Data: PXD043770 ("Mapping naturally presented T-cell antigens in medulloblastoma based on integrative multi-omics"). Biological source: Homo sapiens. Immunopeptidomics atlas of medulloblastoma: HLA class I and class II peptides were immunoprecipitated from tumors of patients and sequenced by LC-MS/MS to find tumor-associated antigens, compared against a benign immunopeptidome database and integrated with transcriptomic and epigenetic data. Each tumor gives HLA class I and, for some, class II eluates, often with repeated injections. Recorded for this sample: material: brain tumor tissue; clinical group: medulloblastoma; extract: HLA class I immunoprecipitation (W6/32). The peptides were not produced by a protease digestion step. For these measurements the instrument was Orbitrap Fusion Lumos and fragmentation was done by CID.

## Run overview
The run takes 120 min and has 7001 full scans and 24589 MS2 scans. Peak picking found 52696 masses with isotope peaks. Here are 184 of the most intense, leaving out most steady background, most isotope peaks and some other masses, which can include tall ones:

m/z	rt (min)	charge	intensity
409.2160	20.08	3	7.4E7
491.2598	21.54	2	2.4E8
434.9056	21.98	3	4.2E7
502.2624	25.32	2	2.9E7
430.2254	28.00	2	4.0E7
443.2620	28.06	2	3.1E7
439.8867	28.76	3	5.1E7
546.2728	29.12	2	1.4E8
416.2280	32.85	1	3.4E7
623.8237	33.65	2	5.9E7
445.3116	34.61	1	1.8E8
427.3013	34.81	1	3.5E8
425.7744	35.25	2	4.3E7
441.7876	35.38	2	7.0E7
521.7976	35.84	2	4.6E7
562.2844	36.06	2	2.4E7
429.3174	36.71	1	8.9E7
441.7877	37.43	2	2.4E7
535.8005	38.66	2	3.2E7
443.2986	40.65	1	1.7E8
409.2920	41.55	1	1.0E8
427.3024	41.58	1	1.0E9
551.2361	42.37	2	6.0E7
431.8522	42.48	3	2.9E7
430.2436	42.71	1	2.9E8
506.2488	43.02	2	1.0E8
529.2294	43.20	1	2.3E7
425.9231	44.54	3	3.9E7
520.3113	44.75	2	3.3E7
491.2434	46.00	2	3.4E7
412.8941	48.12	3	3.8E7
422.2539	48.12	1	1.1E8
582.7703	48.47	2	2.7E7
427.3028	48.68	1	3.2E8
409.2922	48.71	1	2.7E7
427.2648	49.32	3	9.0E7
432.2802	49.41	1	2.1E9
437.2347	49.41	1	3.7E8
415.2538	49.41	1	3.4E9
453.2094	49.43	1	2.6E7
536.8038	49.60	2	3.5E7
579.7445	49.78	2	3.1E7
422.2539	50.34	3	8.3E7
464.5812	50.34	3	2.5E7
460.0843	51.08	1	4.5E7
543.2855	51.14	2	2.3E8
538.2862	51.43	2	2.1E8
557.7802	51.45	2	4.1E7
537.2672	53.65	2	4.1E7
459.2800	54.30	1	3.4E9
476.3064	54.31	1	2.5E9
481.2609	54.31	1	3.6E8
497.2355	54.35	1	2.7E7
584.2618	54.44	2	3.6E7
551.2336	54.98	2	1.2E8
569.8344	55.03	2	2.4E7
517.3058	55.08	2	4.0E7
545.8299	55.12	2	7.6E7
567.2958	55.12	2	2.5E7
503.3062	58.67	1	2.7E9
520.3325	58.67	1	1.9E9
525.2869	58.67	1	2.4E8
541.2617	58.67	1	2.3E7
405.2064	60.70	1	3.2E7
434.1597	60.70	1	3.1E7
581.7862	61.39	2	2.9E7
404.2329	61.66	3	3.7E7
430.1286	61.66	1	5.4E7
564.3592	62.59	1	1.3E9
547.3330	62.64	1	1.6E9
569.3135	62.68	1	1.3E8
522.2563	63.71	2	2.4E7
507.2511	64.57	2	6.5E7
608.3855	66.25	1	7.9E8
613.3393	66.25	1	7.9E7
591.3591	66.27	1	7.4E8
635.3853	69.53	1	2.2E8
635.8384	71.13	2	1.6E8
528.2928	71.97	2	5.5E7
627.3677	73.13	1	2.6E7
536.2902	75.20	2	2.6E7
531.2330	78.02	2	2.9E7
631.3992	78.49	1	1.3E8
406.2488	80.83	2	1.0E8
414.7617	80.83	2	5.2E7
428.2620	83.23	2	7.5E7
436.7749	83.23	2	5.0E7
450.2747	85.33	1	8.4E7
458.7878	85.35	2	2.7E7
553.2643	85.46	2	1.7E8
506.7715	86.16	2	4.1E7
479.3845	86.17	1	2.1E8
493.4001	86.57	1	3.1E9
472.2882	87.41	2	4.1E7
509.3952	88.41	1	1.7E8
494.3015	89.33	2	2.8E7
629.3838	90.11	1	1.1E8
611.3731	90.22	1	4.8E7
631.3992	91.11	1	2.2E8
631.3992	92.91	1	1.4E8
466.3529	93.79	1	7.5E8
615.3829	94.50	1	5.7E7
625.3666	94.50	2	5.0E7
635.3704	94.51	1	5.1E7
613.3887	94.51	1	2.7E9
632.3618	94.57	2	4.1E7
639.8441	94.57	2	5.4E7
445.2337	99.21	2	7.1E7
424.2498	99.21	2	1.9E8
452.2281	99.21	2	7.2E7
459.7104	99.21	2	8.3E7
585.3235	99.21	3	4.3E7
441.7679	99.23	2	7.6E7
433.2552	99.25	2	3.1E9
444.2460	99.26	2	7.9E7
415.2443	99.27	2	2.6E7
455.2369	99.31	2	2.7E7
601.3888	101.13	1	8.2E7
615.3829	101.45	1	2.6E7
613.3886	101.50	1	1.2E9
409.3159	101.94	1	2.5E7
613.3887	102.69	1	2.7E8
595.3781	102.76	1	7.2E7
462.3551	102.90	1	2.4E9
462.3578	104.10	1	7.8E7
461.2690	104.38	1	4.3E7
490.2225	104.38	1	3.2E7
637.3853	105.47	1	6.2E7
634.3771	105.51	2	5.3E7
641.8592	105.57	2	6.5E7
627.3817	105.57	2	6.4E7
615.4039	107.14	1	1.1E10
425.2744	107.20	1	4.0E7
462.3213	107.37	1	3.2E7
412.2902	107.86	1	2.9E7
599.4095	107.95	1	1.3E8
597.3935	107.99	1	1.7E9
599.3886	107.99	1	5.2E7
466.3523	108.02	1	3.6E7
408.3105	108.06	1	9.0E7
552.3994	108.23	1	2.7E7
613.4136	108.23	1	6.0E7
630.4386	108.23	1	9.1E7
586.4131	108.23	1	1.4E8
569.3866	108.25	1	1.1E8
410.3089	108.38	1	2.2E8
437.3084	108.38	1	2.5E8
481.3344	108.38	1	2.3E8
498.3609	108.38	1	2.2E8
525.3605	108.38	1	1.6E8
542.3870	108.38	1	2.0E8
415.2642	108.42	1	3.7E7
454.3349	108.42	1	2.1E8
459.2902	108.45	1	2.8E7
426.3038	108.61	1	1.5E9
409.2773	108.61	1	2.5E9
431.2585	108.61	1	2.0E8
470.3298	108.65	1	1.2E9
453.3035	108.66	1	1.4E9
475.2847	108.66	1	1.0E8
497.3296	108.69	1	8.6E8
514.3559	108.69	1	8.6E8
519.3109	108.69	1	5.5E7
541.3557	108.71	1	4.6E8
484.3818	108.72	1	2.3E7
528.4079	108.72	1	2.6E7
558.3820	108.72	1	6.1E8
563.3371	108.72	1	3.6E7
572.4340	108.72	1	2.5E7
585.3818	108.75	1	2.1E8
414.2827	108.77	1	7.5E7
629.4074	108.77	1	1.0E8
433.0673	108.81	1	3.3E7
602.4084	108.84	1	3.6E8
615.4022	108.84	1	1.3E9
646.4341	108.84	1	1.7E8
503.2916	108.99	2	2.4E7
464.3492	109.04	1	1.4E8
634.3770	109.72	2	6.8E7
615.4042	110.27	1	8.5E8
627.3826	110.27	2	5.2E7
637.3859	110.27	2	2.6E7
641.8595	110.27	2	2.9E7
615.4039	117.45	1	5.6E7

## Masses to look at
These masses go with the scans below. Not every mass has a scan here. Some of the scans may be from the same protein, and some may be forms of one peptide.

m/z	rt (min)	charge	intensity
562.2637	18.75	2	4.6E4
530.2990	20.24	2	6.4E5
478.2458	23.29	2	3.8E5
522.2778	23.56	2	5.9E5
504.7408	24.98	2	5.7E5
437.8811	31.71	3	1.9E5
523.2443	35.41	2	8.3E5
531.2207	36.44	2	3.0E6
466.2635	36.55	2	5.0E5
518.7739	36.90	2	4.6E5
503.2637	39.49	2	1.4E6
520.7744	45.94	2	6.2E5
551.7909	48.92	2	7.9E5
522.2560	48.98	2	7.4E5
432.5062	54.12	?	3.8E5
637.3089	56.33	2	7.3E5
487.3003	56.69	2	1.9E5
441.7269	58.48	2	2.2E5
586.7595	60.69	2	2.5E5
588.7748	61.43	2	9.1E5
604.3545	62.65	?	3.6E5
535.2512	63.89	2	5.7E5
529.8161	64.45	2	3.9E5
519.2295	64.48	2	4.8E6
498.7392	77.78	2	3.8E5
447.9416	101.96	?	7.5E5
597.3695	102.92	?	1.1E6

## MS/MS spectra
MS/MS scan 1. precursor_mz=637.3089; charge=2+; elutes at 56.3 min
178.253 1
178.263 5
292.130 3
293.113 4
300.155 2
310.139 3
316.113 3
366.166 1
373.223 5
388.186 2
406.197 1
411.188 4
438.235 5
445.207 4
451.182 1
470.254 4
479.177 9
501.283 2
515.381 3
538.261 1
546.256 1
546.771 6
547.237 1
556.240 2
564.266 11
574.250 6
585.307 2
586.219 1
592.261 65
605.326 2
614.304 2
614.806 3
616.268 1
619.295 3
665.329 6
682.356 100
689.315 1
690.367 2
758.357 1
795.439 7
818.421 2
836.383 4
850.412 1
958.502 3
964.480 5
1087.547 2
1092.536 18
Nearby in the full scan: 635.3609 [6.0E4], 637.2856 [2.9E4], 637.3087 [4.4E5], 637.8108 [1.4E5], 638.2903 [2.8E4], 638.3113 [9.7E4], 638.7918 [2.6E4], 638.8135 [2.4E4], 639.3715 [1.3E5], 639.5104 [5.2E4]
Candidate: GEEYIPFKQY [0.99]
Protein: Glutathione peroxidase 3 (GPX3, P22352)
Fragment matches:
| m/z | ion |
|---|---|
| 310.14 | y(2)+ |
| 438.24 | y(3)+ |
| 585.31 | y(4)+ |
| 682.36 | y(5)+ |
| 795.44 | y(6)+ |
| 958.50 | y(7)+ |
| 1087.55 | y(8)+ |
| 316.11 | b(3)+ |
| 479.18 | b(4)+ |
| 592.26 | b(5)+ |
| 689.32 | b(6)+ |
| 836.38 | b(7)+ |
| 964.48 | b(8)+ |
| 1092.54 | b(9)+ |
| 546.77 | b(9)++ |
| 292.13 | y(2)-H2O+ |
| 293.11 | y(2)-NH3+ |
| 665.33 | y(5)-NH3+ |
| 574.25 | b(5)-H2O+ |
| 538.26 | b(9)-NH3++ |
| 451.18 | a(4)+ |
| 564.27 | a(5)+ |
| 373.22 | internal-PFK |
| 388.19 | internal-EYI-H2O |
| 406.20 | internal-EYI |
| 501.28 | internal-PFKQ |

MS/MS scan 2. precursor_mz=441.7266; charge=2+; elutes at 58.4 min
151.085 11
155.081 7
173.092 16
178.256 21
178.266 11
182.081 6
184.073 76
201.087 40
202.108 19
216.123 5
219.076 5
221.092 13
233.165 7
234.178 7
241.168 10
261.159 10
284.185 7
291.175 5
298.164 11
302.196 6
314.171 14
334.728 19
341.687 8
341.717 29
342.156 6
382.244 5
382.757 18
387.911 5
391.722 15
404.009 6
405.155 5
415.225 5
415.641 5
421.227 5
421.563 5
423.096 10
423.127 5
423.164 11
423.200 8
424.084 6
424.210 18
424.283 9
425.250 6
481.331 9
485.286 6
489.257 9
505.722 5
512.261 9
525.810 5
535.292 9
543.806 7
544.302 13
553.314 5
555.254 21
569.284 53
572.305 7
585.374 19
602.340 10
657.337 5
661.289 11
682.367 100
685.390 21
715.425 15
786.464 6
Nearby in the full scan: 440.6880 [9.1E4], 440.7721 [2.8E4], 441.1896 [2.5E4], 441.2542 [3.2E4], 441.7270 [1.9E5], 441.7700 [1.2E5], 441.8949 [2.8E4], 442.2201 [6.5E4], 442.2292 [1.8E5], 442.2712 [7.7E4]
Candidate: AELGGLHW [0.98]
Protein: Roundabout homolog 4 (ROBO4, Q8WZ75)
Fragment matches:
| m/z | ion |
|---|---|
| 342.16 | y(2)+ |
| 512.26 | y(4)+ |
| 569.28 | y(5)+ |
| 682.37 | y(6)+ |
| 341.69 | y(6)++ |
| 201.09 | b(2)+ |
| 314.17 | b(3)+ |
| 173.09 | a(2)+ |

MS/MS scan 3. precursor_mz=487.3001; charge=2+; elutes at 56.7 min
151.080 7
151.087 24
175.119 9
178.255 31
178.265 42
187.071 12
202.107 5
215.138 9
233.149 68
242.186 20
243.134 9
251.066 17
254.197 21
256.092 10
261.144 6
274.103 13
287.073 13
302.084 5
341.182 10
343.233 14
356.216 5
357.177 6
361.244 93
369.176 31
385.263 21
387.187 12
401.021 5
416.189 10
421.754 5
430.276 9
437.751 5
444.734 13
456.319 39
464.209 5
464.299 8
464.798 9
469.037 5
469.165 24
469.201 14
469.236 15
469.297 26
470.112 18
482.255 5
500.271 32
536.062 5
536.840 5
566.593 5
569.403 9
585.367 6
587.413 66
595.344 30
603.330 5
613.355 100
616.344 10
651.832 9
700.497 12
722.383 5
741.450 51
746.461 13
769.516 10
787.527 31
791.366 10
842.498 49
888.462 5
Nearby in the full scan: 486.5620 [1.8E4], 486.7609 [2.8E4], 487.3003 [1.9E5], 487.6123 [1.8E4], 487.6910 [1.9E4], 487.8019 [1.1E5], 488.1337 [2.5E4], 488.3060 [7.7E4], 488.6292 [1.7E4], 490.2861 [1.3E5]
Candidate: GESLLIKTL [0.99]
Protein: Protein dispatched homolog 1 (DISP1, Q96F81)
Fragment matches:
| m/z | ion |
|---|---|
| 233.15 | y(2)+ |
| 361.24 | y(3)+ |
| 587.41 | y(5)+ |
| 700.50 | y(6)+ |
| 787.53 | y(7)+ |
| 187.07 | b(2)+ |
| 274.10 | b(3)+ |
| 387.19 | b(4)+ |
| 500.27 | b(5)+ |
| 613.36 | b(6)+ |
| 741.45 | b(7)+ |
| 842.50 | b(8)+ |
| 421.75 | b(8)++ |
| 215.14 | y(2)-H2O+ |
| 343.23 | y(3)-H2O+ |
| 456.32 | y(4)-H2O+ |
| 569.40 | y(5)-H2O+ |
| 769.52 | y(7)-H2O+ |
| 385.26 | y(7)-H2O++ |
| 256.09 | b(3)-H2O+ |
| 369.18 | b(4)-H2O+ |
| 595.34 | b(6)-H2O+ |
| 242.19 | internal-IK |

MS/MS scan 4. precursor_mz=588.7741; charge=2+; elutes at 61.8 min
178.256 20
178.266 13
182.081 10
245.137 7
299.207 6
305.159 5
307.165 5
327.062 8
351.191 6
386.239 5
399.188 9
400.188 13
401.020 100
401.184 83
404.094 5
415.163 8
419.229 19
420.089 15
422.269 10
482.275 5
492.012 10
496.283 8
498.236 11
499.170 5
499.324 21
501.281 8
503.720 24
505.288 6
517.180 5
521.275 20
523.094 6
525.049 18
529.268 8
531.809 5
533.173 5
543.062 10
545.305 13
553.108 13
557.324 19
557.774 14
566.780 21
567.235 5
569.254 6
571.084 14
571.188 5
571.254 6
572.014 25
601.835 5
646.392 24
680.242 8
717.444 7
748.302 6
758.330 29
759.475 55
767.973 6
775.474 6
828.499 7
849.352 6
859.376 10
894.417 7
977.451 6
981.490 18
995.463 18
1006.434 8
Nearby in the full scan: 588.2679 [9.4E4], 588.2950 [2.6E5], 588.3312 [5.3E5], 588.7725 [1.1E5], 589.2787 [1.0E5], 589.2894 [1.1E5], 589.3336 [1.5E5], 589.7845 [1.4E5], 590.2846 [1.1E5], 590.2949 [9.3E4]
Candidate: AVFDKM(ox)WTY [0.90]
Protein: Glutamate receptor 2 (GRIA2, P42262)
Fragment matches:
| m/z | ion |
|---|---|
| 182.08 | y(1)+ |
| 1006.43 | y(7)+ |
| 503.72 | y(7)++ |
| 894.42 | b(7)+ |
| 995.46 | b(8)+ |
| 498.24 | b(8)++ |
| 977.45 | b(8)-H2O+ |

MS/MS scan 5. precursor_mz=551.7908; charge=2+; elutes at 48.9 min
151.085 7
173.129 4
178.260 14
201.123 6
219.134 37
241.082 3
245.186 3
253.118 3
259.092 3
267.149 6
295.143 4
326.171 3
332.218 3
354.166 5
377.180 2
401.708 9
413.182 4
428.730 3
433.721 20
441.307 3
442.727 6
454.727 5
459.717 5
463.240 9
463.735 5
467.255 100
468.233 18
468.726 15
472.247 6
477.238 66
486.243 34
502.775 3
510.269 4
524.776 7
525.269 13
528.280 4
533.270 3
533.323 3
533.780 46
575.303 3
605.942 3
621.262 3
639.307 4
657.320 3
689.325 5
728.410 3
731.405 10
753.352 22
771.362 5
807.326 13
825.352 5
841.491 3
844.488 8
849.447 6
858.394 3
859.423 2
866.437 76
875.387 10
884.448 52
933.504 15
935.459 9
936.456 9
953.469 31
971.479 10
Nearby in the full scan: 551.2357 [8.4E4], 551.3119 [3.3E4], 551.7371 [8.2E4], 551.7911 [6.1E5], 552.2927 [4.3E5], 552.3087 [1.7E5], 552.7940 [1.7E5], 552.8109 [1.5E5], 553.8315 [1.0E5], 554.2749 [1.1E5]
Candidate: EEIRENLSL [0.99]
Protein: Endothelial PAS domain-containing protein 1 (EPAS1, Q99814)
Fragment matches:
| m/z | ion |
|---|---|
| 219.13 | y(2)+ |
| 332.22 | y(3)+ |
| 575.30 | y(5)+ |
| 731.41 | y(6)+ |
| 844.49 | y(7)+ |
| 259.09 | b(2)+ |
| 528.28 | b(4)+ |
| 657.32 | b(5)+ |
| 771.36 | b(6)+ |
| 884.45 | b(7)+ |
| 442.73 | b(7)++ |
| 971.48 | b(8)+ |
| 486.24 | b(8)++ |
| 201.12 | y(2)-H2O+ |
| 241.08 | b(2)-H2O+ |
| 354.17 | b(3)-H2O+ |
| 510.27 | b(4)-H2O+ |
| 639.31 | b(5)-H2O+ |
| 753.35 | b(6)-H2O+ |
| 377.18 | b(6)-H2O++ |
| 866.44 | b(7)-H2O+ |
| 433.72 | b(7)-H2O++ |
| 953.47 | b(8)-H2O+ |
| 477.24 | b(8)-H2O++ |

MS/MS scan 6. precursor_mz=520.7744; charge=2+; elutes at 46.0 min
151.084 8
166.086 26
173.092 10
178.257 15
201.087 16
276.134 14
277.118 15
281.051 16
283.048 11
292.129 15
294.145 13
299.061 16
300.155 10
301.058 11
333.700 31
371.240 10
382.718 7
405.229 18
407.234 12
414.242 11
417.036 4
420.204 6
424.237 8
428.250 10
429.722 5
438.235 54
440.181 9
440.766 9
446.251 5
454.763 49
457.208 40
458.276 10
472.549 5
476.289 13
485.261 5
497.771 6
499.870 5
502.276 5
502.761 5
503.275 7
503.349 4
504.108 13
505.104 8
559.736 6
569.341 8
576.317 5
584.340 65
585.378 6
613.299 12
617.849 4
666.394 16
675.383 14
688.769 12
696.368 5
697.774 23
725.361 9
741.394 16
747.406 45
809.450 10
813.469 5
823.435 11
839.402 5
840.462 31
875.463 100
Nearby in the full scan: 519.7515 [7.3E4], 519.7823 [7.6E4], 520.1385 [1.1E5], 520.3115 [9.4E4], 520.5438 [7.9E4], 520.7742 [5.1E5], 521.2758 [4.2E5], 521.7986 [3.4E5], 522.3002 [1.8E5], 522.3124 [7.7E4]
Candidate: AEVKGVYQF [0.99]
Protein: Transmembrane emp24 domain-containing protein 3 (TMED3, Q9Y3Q3)
Fragment matches:
| m/z | ion |
|---|---|
| 166.09 | y(1)+ |
| 294.15 | y(2)+ |
| 457.21 | y(3)+ |
| 613.30 | y(5)+ |
| 741.39 | y(6)+ |
| 840.46 | y(7)+ |
| 485.26 | y(8)++ |
| 201.09 | b(2)+ |
| 300.16 | b(3)+ |
| 428.25 | b(4)+ |
| 584.34 | b(6)+ |
| 747.41 | b(7)+ |
| 875.46 | b(8)+ |
| 438.24 | b(8)++ |
| 276.13 | y(2)-H2O+ |
| 277.12 | y(2)-NH3+ |
| 440.18 | y(3)-NH3+ |
| 823.44 | y(7)-NH3+ |
| 429.72 | b(8)-NH3++ |
| 173.09 | a(2)+ |
| 292.13 | internal-YQ |

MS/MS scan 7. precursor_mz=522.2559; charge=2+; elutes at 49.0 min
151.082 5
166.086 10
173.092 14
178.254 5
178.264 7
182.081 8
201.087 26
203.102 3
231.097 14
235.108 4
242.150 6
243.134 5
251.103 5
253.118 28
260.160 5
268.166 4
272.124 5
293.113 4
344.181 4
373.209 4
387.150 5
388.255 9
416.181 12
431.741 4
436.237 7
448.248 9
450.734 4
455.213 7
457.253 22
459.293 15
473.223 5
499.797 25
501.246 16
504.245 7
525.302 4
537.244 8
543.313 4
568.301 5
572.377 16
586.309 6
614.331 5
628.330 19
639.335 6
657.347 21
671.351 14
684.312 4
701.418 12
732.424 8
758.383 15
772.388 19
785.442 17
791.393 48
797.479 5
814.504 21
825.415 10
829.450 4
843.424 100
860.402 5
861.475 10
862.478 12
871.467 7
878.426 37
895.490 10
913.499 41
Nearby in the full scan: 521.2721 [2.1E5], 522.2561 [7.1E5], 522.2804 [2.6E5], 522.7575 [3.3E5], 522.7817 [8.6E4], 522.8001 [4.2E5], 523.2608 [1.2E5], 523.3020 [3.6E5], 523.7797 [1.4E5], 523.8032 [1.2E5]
Candidate: AEADKIYSF [0.99]
Protein: Zinc finger protein 609 (ZNF609, O15014)
Fragment matches:
| m/z | ion |
|---|---|
| 166.09 | y(1)+ |
| 253.12 | y(2)+ |
| 416.18 | y(3)+ |
| 772.39 | y(6)+ |
| 843.42 | y(7)+ |
| 201.09 | b(2)+ |
| 272.12 | b(3)+ |
| 387.15 | b(4)+ |
| 628.33 | b(6)+ |
| 791.39 | b(7)+ |
| 878.43 | b(8)+ |
| 235.11 | y(2)-H2O+ |
| 825.42 | y(7)-H2O+ |
| 173.09 | a(2)+ |
| 251.10 | internal-YS |
Further peaks fit a co-eluting peptide: TEIELAKQI [z=2] - b(2)+ 231.10, y(2)+ 260.16, b(3)+ 344.18, y(3)+ 388.26, y(4)+ 459.29, b(4)+ 473.22, y(5)+ 572.38, b(5)+ 586.31, b(6)+ 657.35, y(6)+ 701.42, b(7)+ 785.44, y(7)+ 814.50, b(8)+ 913.50

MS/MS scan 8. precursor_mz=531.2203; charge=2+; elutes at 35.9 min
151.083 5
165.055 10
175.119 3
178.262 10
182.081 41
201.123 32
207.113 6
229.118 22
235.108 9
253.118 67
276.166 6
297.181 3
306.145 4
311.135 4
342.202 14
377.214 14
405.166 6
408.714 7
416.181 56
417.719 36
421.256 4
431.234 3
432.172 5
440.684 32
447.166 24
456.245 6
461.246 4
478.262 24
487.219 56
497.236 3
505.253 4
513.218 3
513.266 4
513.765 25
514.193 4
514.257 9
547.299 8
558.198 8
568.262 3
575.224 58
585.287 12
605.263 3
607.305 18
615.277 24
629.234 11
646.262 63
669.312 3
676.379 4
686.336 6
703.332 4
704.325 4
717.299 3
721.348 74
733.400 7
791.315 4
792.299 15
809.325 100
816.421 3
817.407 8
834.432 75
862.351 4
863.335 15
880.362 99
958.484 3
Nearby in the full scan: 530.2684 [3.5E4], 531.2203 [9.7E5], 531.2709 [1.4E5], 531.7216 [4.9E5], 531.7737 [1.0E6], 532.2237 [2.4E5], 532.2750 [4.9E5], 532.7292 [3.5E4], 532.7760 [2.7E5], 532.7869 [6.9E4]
Candidate: GM(ox)NQQAYAY [0.99]
Protein: Probable ATP-dependent RNA helicase DDX5 (DDX5, P17844)
Fragment matches:
| m/z | ion |
|---|---|
| 182.08 | y(1)+ |
| 253.12 | y(2)+ |
| 416.18 | y(3)+ |
| 487.22 | y(4)+ |
| 615.28 | y(5)+ |
| 447.17 | b(4)+ |
| 575.22 | b(5)+ |
| 646.26 | b(6)+ |
| 809.33 | b(7)+ |
| 880.36 | b(8)+ |
| 235.11 | y(2)-H2O+ |
| 558.20 | b(5)-NH3+ |
| 629.23 | b(6)-NH3+ |
| 791.32 | b(7)-H2O+ |
| 792.30 | b(7)-NH3+ |
| 862.35 | b(8)-H2O+ |
| 863.34 | b(8)-NH3+ |
| 306.15 | internal-AYA |
Further peaks fit a co-eluting peptide: LDQEVTTTR [z=2] - y(1)+ 175.12, b(2)+ 229.12, y(2)+ 276.17, y(3)+ 377.21, y(4)+ 478.26, b(5)+ 585.29, b(6)+ 686.34, y(7)+ 834.43

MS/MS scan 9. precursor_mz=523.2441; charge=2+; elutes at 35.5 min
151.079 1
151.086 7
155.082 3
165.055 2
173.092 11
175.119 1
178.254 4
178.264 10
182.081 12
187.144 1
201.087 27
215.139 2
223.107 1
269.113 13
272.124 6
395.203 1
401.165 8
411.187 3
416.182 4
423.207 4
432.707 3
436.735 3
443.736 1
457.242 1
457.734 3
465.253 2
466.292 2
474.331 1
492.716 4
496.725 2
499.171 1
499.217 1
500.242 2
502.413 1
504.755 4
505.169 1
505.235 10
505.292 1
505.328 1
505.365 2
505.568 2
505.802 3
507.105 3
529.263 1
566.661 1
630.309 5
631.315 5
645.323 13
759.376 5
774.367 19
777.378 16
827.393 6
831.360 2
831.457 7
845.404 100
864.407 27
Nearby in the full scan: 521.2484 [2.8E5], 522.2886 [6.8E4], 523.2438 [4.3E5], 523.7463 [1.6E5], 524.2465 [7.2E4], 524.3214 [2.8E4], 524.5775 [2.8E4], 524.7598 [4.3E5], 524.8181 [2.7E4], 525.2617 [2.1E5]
Candidate: AEAEKTFSY [0.99]
Protein: Trafficking protein particle complex subunit 4 (TRAPPC4, Q9Y296)
Fragment matches:
| m/z | ion |
|---|---|
| 182.08 | y(1)+ |
| 269.11 | y(2)+ |
| 416.18 | y(3)+ |
| 645.32 | y(5)+ |
| 774.37 | y(6)+ |
| 845.40 | y(7)+ |
| 423.21 | y(7)++ |
| 201.09 | b(2)+ |
| 272.12 | b(3)+ |
| 401.17 | b(4)+ |
| 529.26 | b(5)+ |
| 630.31 | b(6)+ |
| 777.38 | b(7)+ |
| 864.41 | b(8)+ |
| 432.71 | b(8)++ |
| 499.22 | y(4)-H2O+ |
| 827.39 | y(7)-H2O+ |
| 173.09 | a(2)+ |

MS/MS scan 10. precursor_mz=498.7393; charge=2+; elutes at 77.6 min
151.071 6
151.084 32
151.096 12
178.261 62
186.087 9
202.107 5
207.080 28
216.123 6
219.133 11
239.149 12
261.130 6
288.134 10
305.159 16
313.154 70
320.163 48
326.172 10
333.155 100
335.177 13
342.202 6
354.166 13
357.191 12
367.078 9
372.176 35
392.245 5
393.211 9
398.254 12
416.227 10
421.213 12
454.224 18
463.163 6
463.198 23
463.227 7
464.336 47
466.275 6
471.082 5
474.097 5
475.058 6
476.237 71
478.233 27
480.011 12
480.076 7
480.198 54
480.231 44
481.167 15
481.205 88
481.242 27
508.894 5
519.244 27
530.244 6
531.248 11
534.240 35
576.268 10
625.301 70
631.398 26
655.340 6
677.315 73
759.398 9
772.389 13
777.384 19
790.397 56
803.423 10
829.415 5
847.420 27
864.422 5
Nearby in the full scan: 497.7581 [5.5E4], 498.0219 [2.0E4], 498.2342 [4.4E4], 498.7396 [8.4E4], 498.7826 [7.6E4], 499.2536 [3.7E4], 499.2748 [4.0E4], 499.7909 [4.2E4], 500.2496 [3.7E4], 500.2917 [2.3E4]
Candidate: EEIFGTIGM [0.99]
Protein: Protein arginine N-methyltransferase 1 (PRMT1, Q99873)
Fragment matches:
| m/z | ion |
|---|---|
| 207.08 | y(2)+ |
| 320.16 | y(3)+ |
| 421.21 | y(4)+ |
| 478.23 | y(5)+ |
| 625.30 | y(6)+ |
| 372.18 | b(3)+ |
| 519.24 | b(4)+ |
| 576.27 | b(5)+ |
| 677.32 | b(6)+ |
| 790.40 | b(7)+ |
| 847.42 | b(8)+ |
| 354.17 | b(3)-H2O+ |
| 772.39 | b(7)-H2O+ |
| 829.42 | b(8)-H2O+ |

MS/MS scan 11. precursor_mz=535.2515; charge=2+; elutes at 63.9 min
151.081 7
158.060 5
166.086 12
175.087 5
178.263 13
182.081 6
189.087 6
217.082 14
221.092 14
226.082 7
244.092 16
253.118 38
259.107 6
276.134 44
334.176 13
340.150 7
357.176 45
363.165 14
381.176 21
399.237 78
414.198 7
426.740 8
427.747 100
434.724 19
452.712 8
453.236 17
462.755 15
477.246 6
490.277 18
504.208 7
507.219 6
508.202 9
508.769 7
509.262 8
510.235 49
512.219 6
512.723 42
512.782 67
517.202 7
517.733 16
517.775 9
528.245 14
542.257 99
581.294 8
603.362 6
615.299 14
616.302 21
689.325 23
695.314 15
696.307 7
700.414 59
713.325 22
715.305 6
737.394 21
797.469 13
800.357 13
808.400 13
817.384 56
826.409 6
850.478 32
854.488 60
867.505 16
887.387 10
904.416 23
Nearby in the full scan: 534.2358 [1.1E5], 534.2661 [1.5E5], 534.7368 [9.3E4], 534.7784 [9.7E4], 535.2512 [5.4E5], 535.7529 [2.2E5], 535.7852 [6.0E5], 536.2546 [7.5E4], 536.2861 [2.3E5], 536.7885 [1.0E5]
Candidate: NEIGQFQSF [0.99]
Protein: Solute carrier family 35 member G2 (SLC35G2, Q8TBE7)
Fragment matches:
| m/z | ion |
|---|---|
| 166.09 | y(1)+ |
| 253.12 | y(2)+ |
| 381.18 | y(3)+ |
| 528.25 | y(4)+ |
| 713.33 | y(6)+ |
| 826.41 | y(7)+ |
| 244.09 | b(2)+ |
| 357.18 | b(3)+ |
| 414.20 | b(4)+ |
| 542.26 | b(5)+ |
| 689.33 | b(6)+ |
| 817.38 | b(7)+ |
| 904.42 | b(8)+ |
| 363.17 | y(3)-H2O+ |
| 510.24 | y(4)-H2O+ |
| 695.31 | y(6)-H2O+ |
| 808.40 | y(7)-H2O+ |
| 226.08 | b(2)-H2O+ |
| 340.15 | b(3)-NH3+ |
| 800.36 | b(7)-NH3+ |
| 887.39 | b(8)-NH3+ |

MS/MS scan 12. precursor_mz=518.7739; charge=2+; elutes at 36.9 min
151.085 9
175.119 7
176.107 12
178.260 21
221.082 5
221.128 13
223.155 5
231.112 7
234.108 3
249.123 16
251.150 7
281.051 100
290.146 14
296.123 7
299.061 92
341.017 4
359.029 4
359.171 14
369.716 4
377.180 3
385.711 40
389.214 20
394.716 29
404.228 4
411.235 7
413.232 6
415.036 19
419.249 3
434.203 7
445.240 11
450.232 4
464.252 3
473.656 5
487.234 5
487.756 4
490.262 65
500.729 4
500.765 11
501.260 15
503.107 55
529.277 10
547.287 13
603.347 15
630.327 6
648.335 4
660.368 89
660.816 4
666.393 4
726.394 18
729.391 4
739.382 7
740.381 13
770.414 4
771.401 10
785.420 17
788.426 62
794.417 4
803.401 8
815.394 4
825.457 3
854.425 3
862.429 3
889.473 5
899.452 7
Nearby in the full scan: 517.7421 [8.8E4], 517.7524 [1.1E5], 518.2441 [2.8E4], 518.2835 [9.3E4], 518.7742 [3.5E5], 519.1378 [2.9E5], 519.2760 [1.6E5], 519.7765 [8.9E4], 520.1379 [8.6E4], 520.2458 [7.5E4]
Candidate: TFQGLDSLR [0.95]
Protein: Leucine-rich repeats and immunoglobulin-like domains protein 2 (LRIG2, O94898)
Fragment matches:
| m/z | ion |
|---|---|
| 175.12 | y(1)+ |
| 490.26 | y(4)+ |
| 603.35 | y(5)+ |
| 660.37 | y(6)+ |
| 788.43 | y(7)+ |
| 394.72 | y(7)++ |
| 249.12 | b(2)+ |
| 377.18 | b(3)+ |
| 434.20 | b(4)+ |
| 547.29 | b(5)+ |
| 862.43 | b(8)+ |
| 770.41 | y(7)-H2O+ |
| 771.40 | y(7)-NH3+ |
| 385.71 | y(7)-H2O++ |
| 231.11 | b(2)-H2O+ |
| 359.17 | b(3)-H2O+ |
| 529.28 | b(5)-H2O+ |
| 221.13 | a(2)+ |

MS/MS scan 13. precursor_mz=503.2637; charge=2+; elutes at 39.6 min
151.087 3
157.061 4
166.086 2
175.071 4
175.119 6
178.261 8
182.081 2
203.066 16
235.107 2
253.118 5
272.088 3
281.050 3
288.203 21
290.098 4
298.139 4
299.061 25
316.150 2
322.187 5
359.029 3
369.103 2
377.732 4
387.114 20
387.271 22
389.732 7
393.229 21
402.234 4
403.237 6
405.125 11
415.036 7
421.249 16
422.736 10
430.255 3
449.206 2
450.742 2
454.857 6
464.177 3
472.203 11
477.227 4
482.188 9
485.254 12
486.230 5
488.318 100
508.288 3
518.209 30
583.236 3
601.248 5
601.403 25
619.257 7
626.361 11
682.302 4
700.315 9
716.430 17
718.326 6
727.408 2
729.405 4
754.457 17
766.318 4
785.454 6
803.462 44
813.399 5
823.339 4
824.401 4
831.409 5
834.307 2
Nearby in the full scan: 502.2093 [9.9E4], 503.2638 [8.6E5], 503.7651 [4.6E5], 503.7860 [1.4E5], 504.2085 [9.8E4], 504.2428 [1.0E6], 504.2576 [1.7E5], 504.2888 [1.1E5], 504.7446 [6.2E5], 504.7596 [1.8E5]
Candidate: SDSDITVLR [0.99]
Protein: Beta-citrylglutamate synthase B (RIMKLB, Q9ULI2) (or a close relative)
Fragment matches:
| m/z | ion |
|---|---|
| 175.12 | y(1)+ |
| 288.20 | y(2)+ |
| 387.27 | y(3)+ |
| 488.32 | y(4)+ |
| 601.40 | y(5)+ |
| 716.43 | y(6)+ |
| 803.46 | y(7)+ |
| 402.23 | y(7)++ |
| 203.07 | b(2)+ |
| 290.10 | b(3)+ |
| 405.13 | b(4)+ |
| 518.21 | b(5)+ |
| 619.26 | b(6)+ |
| 718.33 | b(7)+ |
| 831.41 | b(8)+ |
| 785.45 | y(7)-H2O+ |
| 393.23 | y(7)-H2O++ |
| 450.74 | y(8)-H2O++ |
| 272.09 | b(3)-H2O+ |
| 387.11 | b(4)-H2O+ |
| 601.25 | b(6)-H2O+ |
| 700.32 | b(7)-H2O+ |
| 813.40 | b(8)-H2O+ |
| 175.07 | a(2)+ |
| 298.14 | internal-SDI-H2O |
| 316.15 | internal-SDI |

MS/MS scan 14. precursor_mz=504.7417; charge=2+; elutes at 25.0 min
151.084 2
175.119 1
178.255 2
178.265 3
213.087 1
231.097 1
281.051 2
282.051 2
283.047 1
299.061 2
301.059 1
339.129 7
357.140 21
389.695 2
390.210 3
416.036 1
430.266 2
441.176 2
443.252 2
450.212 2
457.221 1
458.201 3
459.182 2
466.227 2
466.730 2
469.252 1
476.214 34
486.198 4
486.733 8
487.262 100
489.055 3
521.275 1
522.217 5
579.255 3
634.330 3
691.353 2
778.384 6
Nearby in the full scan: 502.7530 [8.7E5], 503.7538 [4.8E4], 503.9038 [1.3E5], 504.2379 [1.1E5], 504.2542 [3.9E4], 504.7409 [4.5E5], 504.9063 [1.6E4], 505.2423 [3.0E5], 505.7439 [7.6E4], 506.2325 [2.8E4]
Candidate: ETSGFPSQR [0.99]
Protein: H/ACA ribonucleoprotein complex non-core subunit NAF1 (NAF1, Q96HR8)
Fragment matches:
| m/z | ion |
|---|---|
| 175.12 | y(1)+ |
| 390.21 | y(3)+ |
| 487.26 | y(4)+ |
| 634.33 | y(5)+ |
| 691.35 | y(6)+ |
| 778.38 | y(7)+ |
| 389.70 | y(7)++ |
| 231.10 | b(2)+ |
| 522.22 | b(5)+ |
| 469.25 | y(4)-H2O+ |
| 213.09 | b(2)-H2O+ |
| 357.14 | b(4)-H2O+ |

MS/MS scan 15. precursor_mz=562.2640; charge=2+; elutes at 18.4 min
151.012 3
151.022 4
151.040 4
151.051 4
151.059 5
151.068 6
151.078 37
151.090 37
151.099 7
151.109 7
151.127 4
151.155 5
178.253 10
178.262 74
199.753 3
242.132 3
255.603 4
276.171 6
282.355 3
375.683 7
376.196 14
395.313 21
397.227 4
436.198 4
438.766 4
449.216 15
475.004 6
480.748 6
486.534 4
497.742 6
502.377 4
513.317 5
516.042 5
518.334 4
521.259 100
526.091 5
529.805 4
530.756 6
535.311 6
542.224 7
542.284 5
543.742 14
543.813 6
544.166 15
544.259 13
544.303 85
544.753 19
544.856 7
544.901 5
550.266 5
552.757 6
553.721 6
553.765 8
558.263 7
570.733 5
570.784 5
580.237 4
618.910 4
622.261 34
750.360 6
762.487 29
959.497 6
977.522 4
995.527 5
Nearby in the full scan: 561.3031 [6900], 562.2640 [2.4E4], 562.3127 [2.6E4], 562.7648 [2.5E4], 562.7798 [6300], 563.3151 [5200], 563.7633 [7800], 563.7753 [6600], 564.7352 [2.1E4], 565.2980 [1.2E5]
Candidate: no peptide assigned

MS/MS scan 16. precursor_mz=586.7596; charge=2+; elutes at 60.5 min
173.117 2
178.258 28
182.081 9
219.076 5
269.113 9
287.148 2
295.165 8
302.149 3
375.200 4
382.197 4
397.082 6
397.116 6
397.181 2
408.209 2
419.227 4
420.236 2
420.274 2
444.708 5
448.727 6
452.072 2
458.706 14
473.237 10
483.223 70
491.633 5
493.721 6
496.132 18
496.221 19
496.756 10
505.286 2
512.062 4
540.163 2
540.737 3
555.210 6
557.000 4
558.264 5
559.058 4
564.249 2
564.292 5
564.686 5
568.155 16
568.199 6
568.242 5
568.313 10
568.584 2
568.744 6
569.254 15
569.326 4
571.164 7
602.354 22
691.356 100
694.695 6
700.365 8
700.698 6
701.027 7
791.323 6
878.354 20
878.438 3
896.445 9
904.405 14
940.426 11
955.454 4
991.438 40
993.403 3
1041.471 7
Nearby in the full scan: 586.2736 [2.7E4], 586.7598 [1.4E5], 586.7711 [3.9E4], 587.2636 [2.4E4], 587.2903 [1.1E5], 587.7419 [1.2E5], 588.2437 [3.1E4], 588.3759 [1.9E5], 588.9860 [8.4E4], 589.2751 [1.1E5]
Candidate: QEEQEFLSY [0.45]; alternatively GDNDIFESLY [0.10]
More than one sequence is compatible with the scan.
Protein: C-type lectin domain family 4 member E (CLEC4E, Q9ULY5), if the peptide is right
Fragment matches for the first candidate:
| m/z | ion |
|---|---|
| 182.08 | y(1)+ |
| 269.11 | y(2)+ |
| 382.20 | y(3)+ |
| 791.32 | b(6)+ |
| 904.41 | b(7)+ |
| 991.44 | b(8)+ |

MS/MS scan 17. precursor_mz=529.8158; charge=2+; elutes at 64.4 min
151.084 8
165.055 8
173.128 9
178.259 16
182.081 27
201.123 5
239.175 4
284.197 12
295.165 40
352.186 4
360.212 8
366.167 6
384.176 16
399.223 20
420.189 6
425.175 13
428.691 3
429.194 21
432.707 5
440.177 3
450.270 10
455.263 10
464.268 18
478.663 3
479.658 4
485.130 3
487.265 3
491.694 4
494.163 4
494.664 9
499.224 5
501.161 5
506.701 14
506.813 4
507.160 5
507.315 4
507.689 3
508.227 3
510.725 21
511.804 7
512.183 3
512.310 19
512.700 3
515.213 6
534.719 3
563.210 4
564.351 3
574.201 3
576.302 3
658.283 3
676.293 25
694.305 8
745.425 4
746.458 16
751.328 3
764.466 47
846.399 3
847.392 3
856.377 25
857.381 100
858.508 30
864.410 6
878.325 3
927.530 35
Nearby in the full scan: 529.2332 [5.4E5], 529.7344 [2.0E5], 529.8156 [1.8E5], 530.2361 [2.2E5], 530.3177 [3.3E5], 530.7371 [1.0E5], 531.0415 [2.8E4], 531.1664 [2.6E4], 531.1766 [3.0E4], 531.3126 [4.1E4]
Candidate: TVILHSIYL [0.99]
Protein: GPI-specific phospholipase A2-like PGAP3 (PGAP3, Q96FM1)
Fragment matches:
| m/z | ion |
|---|---|
| 295.17 | y(2)+ |
| 745.43 | y(6)+ |
| 858.51 | y(7)+ |
| 201.12 | b(2)+ |
| 564.35 | b(5)+ |
| 764.47 | b(7)+ |
| 927.53 | b(8)+ |
| 464.27 | b(8)++ |
| 746.46 | b(7)-H2O+ |
| 455.26 | b(8)-H2O++ |
| 173.13 | a(2)+ |

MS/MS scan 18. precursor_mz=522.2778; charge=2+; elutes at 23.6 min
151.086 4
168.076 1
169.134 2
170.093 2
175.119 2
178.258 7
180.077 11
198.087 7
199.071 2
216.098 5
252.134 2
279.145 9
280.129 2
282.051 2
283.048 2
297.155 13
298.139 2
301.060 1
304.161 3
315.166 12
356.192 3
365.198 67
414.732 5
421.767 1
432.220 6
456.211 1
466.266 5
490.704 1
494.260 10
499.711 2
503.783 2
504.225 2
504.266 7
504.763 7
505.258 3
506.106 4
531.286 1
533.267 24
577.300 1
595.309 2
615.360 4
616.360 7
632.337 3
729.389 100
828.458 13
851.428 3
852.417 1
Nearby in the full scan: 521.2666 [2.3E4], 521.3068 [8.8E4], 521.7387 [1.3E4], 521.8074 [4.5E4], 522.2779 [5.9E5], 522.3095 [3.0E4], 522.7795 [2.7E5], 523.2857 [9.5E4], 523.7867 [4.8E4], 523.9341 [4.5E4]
Candidate: QSVPVTQER [0.99]
Protein: MHC class II regulatory factor RFX1 (RFX1, P22670)
Fragment matches:
| m/z | ion |
|---|---|
| 175.12 | y(1)+ |
| 304.16 | y(2)+ |
| 432.22 | y(3)+ |
| 533.27 | y(4)+ |
| 632.34 | y(5)+ |
| 729.39 | y(6)+ |
| 365.20 | y(6)++ |
| 828.46 | y(7)+ |
| 414.73 | y(7)++ |
| 216.10 | b(2)+ |
| 315.17 | b(3)+ |
| 356.19 | y(6)-H2O++ |
| 198.09 | b(2)-H2O+ |
| 199.07 | b(2)-NH3+ |
| 297.16 | b(3)-H2O+ |
| 298.14 | b(3)-NH3+ |
| 494.26 | b(5)-NH3+ |
| 595.31 | b(6)-NH3+ |
| 851.43 | b(8)-H2O+ |
| 852.42 | b(8)-NH3+ |

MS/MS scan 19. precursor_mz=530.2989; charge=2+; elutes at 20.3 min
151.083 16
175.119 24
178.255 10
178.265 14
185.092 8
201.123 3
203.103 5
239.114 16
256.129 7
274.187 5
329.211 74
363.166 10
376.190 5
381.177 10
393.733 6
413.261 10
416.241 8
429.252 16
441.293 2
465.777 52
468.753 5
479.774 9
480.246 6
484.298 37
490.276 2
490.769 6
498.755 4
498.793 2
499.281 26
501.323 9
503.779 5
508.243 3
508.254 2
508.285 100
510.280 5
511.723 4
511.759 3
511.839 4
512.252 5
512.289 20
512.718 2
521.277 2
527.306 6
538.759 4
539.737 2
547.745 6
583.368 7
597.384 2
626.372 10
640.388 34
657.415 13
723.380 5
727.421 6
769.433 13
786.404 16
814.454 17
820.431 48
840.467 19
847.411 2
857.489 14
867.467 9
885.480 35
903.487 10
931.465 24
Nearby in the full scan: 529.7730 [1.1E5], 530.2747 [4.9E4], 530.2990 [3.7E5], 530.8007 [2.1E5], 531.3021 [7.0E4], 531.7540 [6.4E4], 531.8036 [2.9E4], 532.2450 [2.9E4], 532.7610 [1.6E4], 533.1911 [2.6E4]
Candidate: TTAEGVARVR [0.99]
Protein: Glutamate receptor 2 (GRIA2, P42262) (or a close relative)
Fragment matches:
| m/z | ion |
|---|---|
| 175.12 | y(1)+ |
| 274.19 | y(2)+ |
| 501.32 | y(4)+ |
| 657.42 | y(6)+ |
| 329.21 | y(6)++ |
| 393.73 | y(7)++ |
| 857.49 | y(8)+ |
| 429.25 | y(8)++ |
| 479.77 | y(9)++ |
| 203.10 | b(2)+ |
| 786.40 | b(8)+ |
| 885.48 | b(9)+ |
| 413.26 | y(3)-NH3+ |
| 484.30 | y(4)-NH3+ |
| 583.37 | y(5)-NH3+ |
| 640.39 | y(6)-NH3+ |
| 769.43 | y(7)-NH3+ |
| 840.47 | y(8)-NH3+ |
| 185.09 | b(2)-H2O+ |
| 256.13 | b(3)-H2O+ |
| 867.47 | b(9)-H2O+ |

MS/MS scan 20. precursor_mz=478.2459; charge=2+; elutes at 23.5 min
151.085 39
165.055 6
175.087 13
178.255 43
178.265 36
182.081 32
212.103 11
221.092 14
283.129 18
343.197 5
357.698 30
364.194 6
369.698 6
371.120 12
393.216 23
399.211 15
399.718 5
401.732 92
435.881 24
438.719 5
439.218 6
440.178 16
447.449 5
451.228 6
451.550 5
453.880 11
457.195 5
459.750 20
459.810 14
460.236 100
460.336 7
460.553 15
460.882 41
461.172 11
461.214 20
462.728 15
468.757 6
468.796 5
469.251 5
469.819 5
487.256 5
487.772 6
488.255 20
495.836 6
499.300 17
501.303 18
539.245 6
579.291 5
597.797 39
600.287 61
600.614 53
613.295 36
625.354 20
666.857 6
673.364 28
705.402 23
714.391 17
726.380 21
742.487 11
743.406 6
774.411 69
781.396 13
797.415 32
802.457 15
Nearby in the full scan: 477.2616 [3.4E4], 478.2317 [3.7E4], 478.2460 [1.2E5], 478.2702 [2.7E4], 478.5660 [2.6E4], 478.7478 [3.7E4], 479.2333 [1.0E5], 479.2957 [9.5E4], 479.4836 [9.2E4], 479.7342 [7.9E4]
Candidate: ASAIRSSTY [0.99]
Protein: MHC class II regulatory factor RFX1 (RFX1, P22670)
Fragment matches:
| m/z | ion |
|---|---|
| 182.08 | y(1)+ |
| 283.13 | y(2)+ |
| 457.20 | y(4)+ |
| 613.30 | y(5)+ |
| 726.38 | y(6)+ |
| 797.42 | y(7)+ |
| 399.21 | y(7)++ |
| 343.20 | b(4)+ |
| 499.30 | b(5)+ |
| 673.36 | b(7)+ |
| 774.41 | b(8)+ |
| 212.10 | b(3)-H2O+ |

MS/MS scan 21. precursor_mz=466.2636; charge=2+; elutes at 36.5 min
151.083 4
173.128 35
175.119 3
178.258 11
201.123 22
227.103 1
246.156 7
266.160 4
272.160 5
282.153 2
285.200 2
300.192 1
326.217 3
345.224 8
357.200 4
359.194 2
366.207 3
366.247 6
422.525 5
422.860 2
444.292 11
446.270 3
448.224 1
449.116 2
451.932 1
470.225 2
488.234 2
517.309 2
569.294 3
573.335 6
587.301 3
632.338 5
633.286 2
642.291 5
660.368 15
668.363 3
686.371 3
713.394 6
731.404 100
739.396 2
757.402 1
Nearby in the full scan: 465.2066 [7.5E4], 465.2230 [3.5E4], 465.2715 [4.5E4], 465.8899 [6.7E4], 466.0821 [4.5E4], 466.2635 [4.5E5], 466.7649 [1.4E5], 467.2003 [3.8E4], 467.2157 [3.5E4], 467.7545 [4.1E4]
Candidate: TVVDAASLR [0.90]; alternatively TVVPTTSAR [0.05]
More than one sequence is compatible with the scan.
Protein: Mitochondrial fission factor (MFF, Q9GZY8)
Fragment matches for the first candidate:
| m/z | ion |
|---|---|
| 175.12 | y(1)+ |
| 446.27 | y(4)+ |
| 517.31 | y(5)+ |
| 632.34 | y(6)+ |
| 731.40 | y(7)+ |
| 366.21 | y(7)++ |
| 201.12 | b(2)+ |
| 300.19 | b(3)+ |
| 757.40 | b(8)+ |
| 713.39 | y(7)-H2O+ |
| 357.20 | y(7)-H2O++ |
| 739.40 | b(8)-H2O+ |
| 173.13 | a(2)+ |
Further peaks fit a co-eluting peptide: SIATDVRAV [z=2] - b(3)+ 272.16, y(3)+ 345.22, y(4)+ 444.29, b(5)+ 488.23, b(6)+ 587.30, y(6)+ 660.37

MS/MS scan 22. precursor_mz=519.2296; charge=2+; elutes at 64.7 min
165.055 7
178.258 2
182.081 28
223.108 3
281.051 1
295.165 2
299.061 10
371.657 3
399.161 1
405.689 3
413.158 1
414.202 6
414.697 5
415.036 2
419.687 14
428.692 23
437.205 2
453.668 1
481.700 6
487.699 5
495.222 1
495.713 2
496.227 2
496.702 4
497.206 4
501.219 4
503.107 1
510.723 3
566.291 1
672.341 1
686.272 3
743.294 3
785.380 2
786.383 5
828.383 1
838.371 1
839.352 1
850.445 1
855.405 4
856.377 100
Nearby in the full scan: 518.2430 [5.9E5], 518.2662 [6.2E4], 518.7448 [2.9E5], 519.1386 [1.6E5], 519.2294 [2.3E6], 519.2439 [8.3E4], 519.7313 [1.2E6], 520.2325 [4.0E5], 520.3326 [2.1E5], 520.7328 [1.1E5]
Candidate: unknown

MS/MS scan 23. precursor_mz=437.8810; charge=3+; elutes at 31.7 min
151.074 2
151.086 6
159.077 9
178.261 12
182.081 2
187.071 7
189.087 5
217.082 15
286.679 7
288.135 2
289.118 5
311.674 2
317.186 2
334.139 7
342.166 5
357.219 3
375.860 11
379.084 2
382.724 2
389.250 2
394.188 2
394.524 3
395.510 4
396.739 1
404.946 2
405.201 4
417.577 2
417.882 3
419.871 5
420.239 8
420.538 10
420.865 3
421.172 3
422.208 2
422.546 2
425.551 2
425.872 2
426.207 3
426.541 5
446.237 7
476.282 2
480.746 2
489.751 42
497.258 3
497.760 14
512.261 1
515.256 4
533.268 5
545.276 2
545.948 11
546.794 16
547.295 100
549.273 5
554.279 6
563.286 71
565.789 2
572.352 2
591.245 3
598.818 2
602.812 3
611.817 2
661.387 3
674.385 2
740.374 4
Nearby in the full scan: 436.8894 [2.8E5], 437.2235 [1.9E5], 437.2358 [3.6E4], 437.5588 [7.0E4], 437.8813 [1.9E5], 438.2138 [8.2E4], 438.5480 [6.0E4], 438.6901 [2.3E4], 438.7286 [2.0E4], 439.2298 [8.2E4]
Candidate: DAFSGRDSSITR [0.90]
Protein: Cystine/glutamate transporter (SLC7A11, Q9UPY5)
Fragment matches:
| m/z | ion |
|---|---|
| 389.25 | y(3)+ |
| 476.28 | y(4)+ |
| 446.24 | y(8)++ |
| 489.75 | y(9)++ |
| 563.29 | y(10)++ |
| 375.86 | y(10)+++ |
| 187.07 | b(2)+ |
| 334.14 | b(3)+ |
| 421.17 | b(4)+ |
| 480.75 | y(9)-H2O++ |
| 554.28 | y(10)-H2O++ |
| 159.08 | a(2)+ |

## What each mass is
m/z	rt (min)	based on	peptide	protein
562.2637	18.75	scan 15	unknown	-
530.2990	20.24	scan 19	TTAEGVARVR	GRIA2 (or a close relative)
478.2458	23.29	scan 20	ASAIRSSTY	RFX1
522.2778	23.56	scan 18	QSVPVTQER	RFX1
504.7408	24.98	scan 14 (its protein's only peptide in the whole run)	ETSGFPSQR	NAF1 (rests on one peptide)
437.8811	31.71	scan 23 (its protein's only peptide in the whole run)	DAFSGRDSSITR	SLC7A11 (rests on one peptide)
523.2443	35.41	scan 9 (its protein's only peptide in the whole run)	AEAEKTFSY	TRAPPC4 (rests on one peptide)
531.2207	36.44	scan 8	GM(ox)NQQAYAY	DDX5
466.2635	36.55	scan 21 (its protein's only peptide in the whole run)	TVVDAASLR	MFF (rests on one peptide)
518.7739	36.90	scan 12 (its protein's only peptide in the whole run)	TFQGLDSLR	LRIG2 (rests on one peptide)
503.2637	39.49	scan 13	SDSDITVLR	RIMKLB (or a close relative)
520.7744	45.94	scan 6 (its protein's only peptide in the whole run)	AEVKGVYQF	TMED3 (rests on one peptide)
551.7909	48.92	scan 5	EEIRENLSL	EPAS1
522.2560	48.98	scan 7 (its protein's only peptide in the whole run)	AEADKIYSF	ZNF609 (rests on one peptide)
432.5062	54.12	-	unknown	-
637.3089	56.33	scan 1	GEEYIPFKQY	GPX3
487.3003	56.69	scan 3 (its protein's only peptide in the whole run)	GESLLIKTL	DISP1 (rests on one peptide)
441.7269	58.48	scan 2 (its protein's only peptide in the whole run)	AELGGLHW	ROBO4 (rests on one peptide)
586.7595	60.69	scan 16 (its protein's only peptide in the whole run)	QEEQEFLSY (only a guess)	CLEC4E, if the peptide is right (rests on one peptide)
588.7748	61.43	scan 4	AVFDKM(ox)WTY	GRIA2
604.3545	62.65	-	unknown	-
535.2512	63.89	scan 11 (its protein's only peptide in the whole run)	NEIGQFQSF	SLC35G2 (rests on one peptide)
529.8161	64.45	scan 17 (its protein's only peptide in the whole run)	TVILHSIYL	PGAP3 (rests on one peptide)
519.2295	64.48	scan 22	unknown	-
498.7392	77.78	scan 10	EEIFGTIGM	PRMT1
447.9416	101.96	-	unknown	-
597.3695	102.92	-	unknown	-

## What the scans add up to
- Scans 4 and 19: 2 peptides of Glutamate receptor 2 (GRIA2, P42262). These scans cover residues 686-694 and 706-715 of its 883 residues. 1 of the peptides could also come from a close relative.
- Scans 18 and 20: 2 peptides of MHC class II regulatory factor RFX1 (RFX1, P22670). These scans cover residues 239-247 and 307-315 of its 979 residues.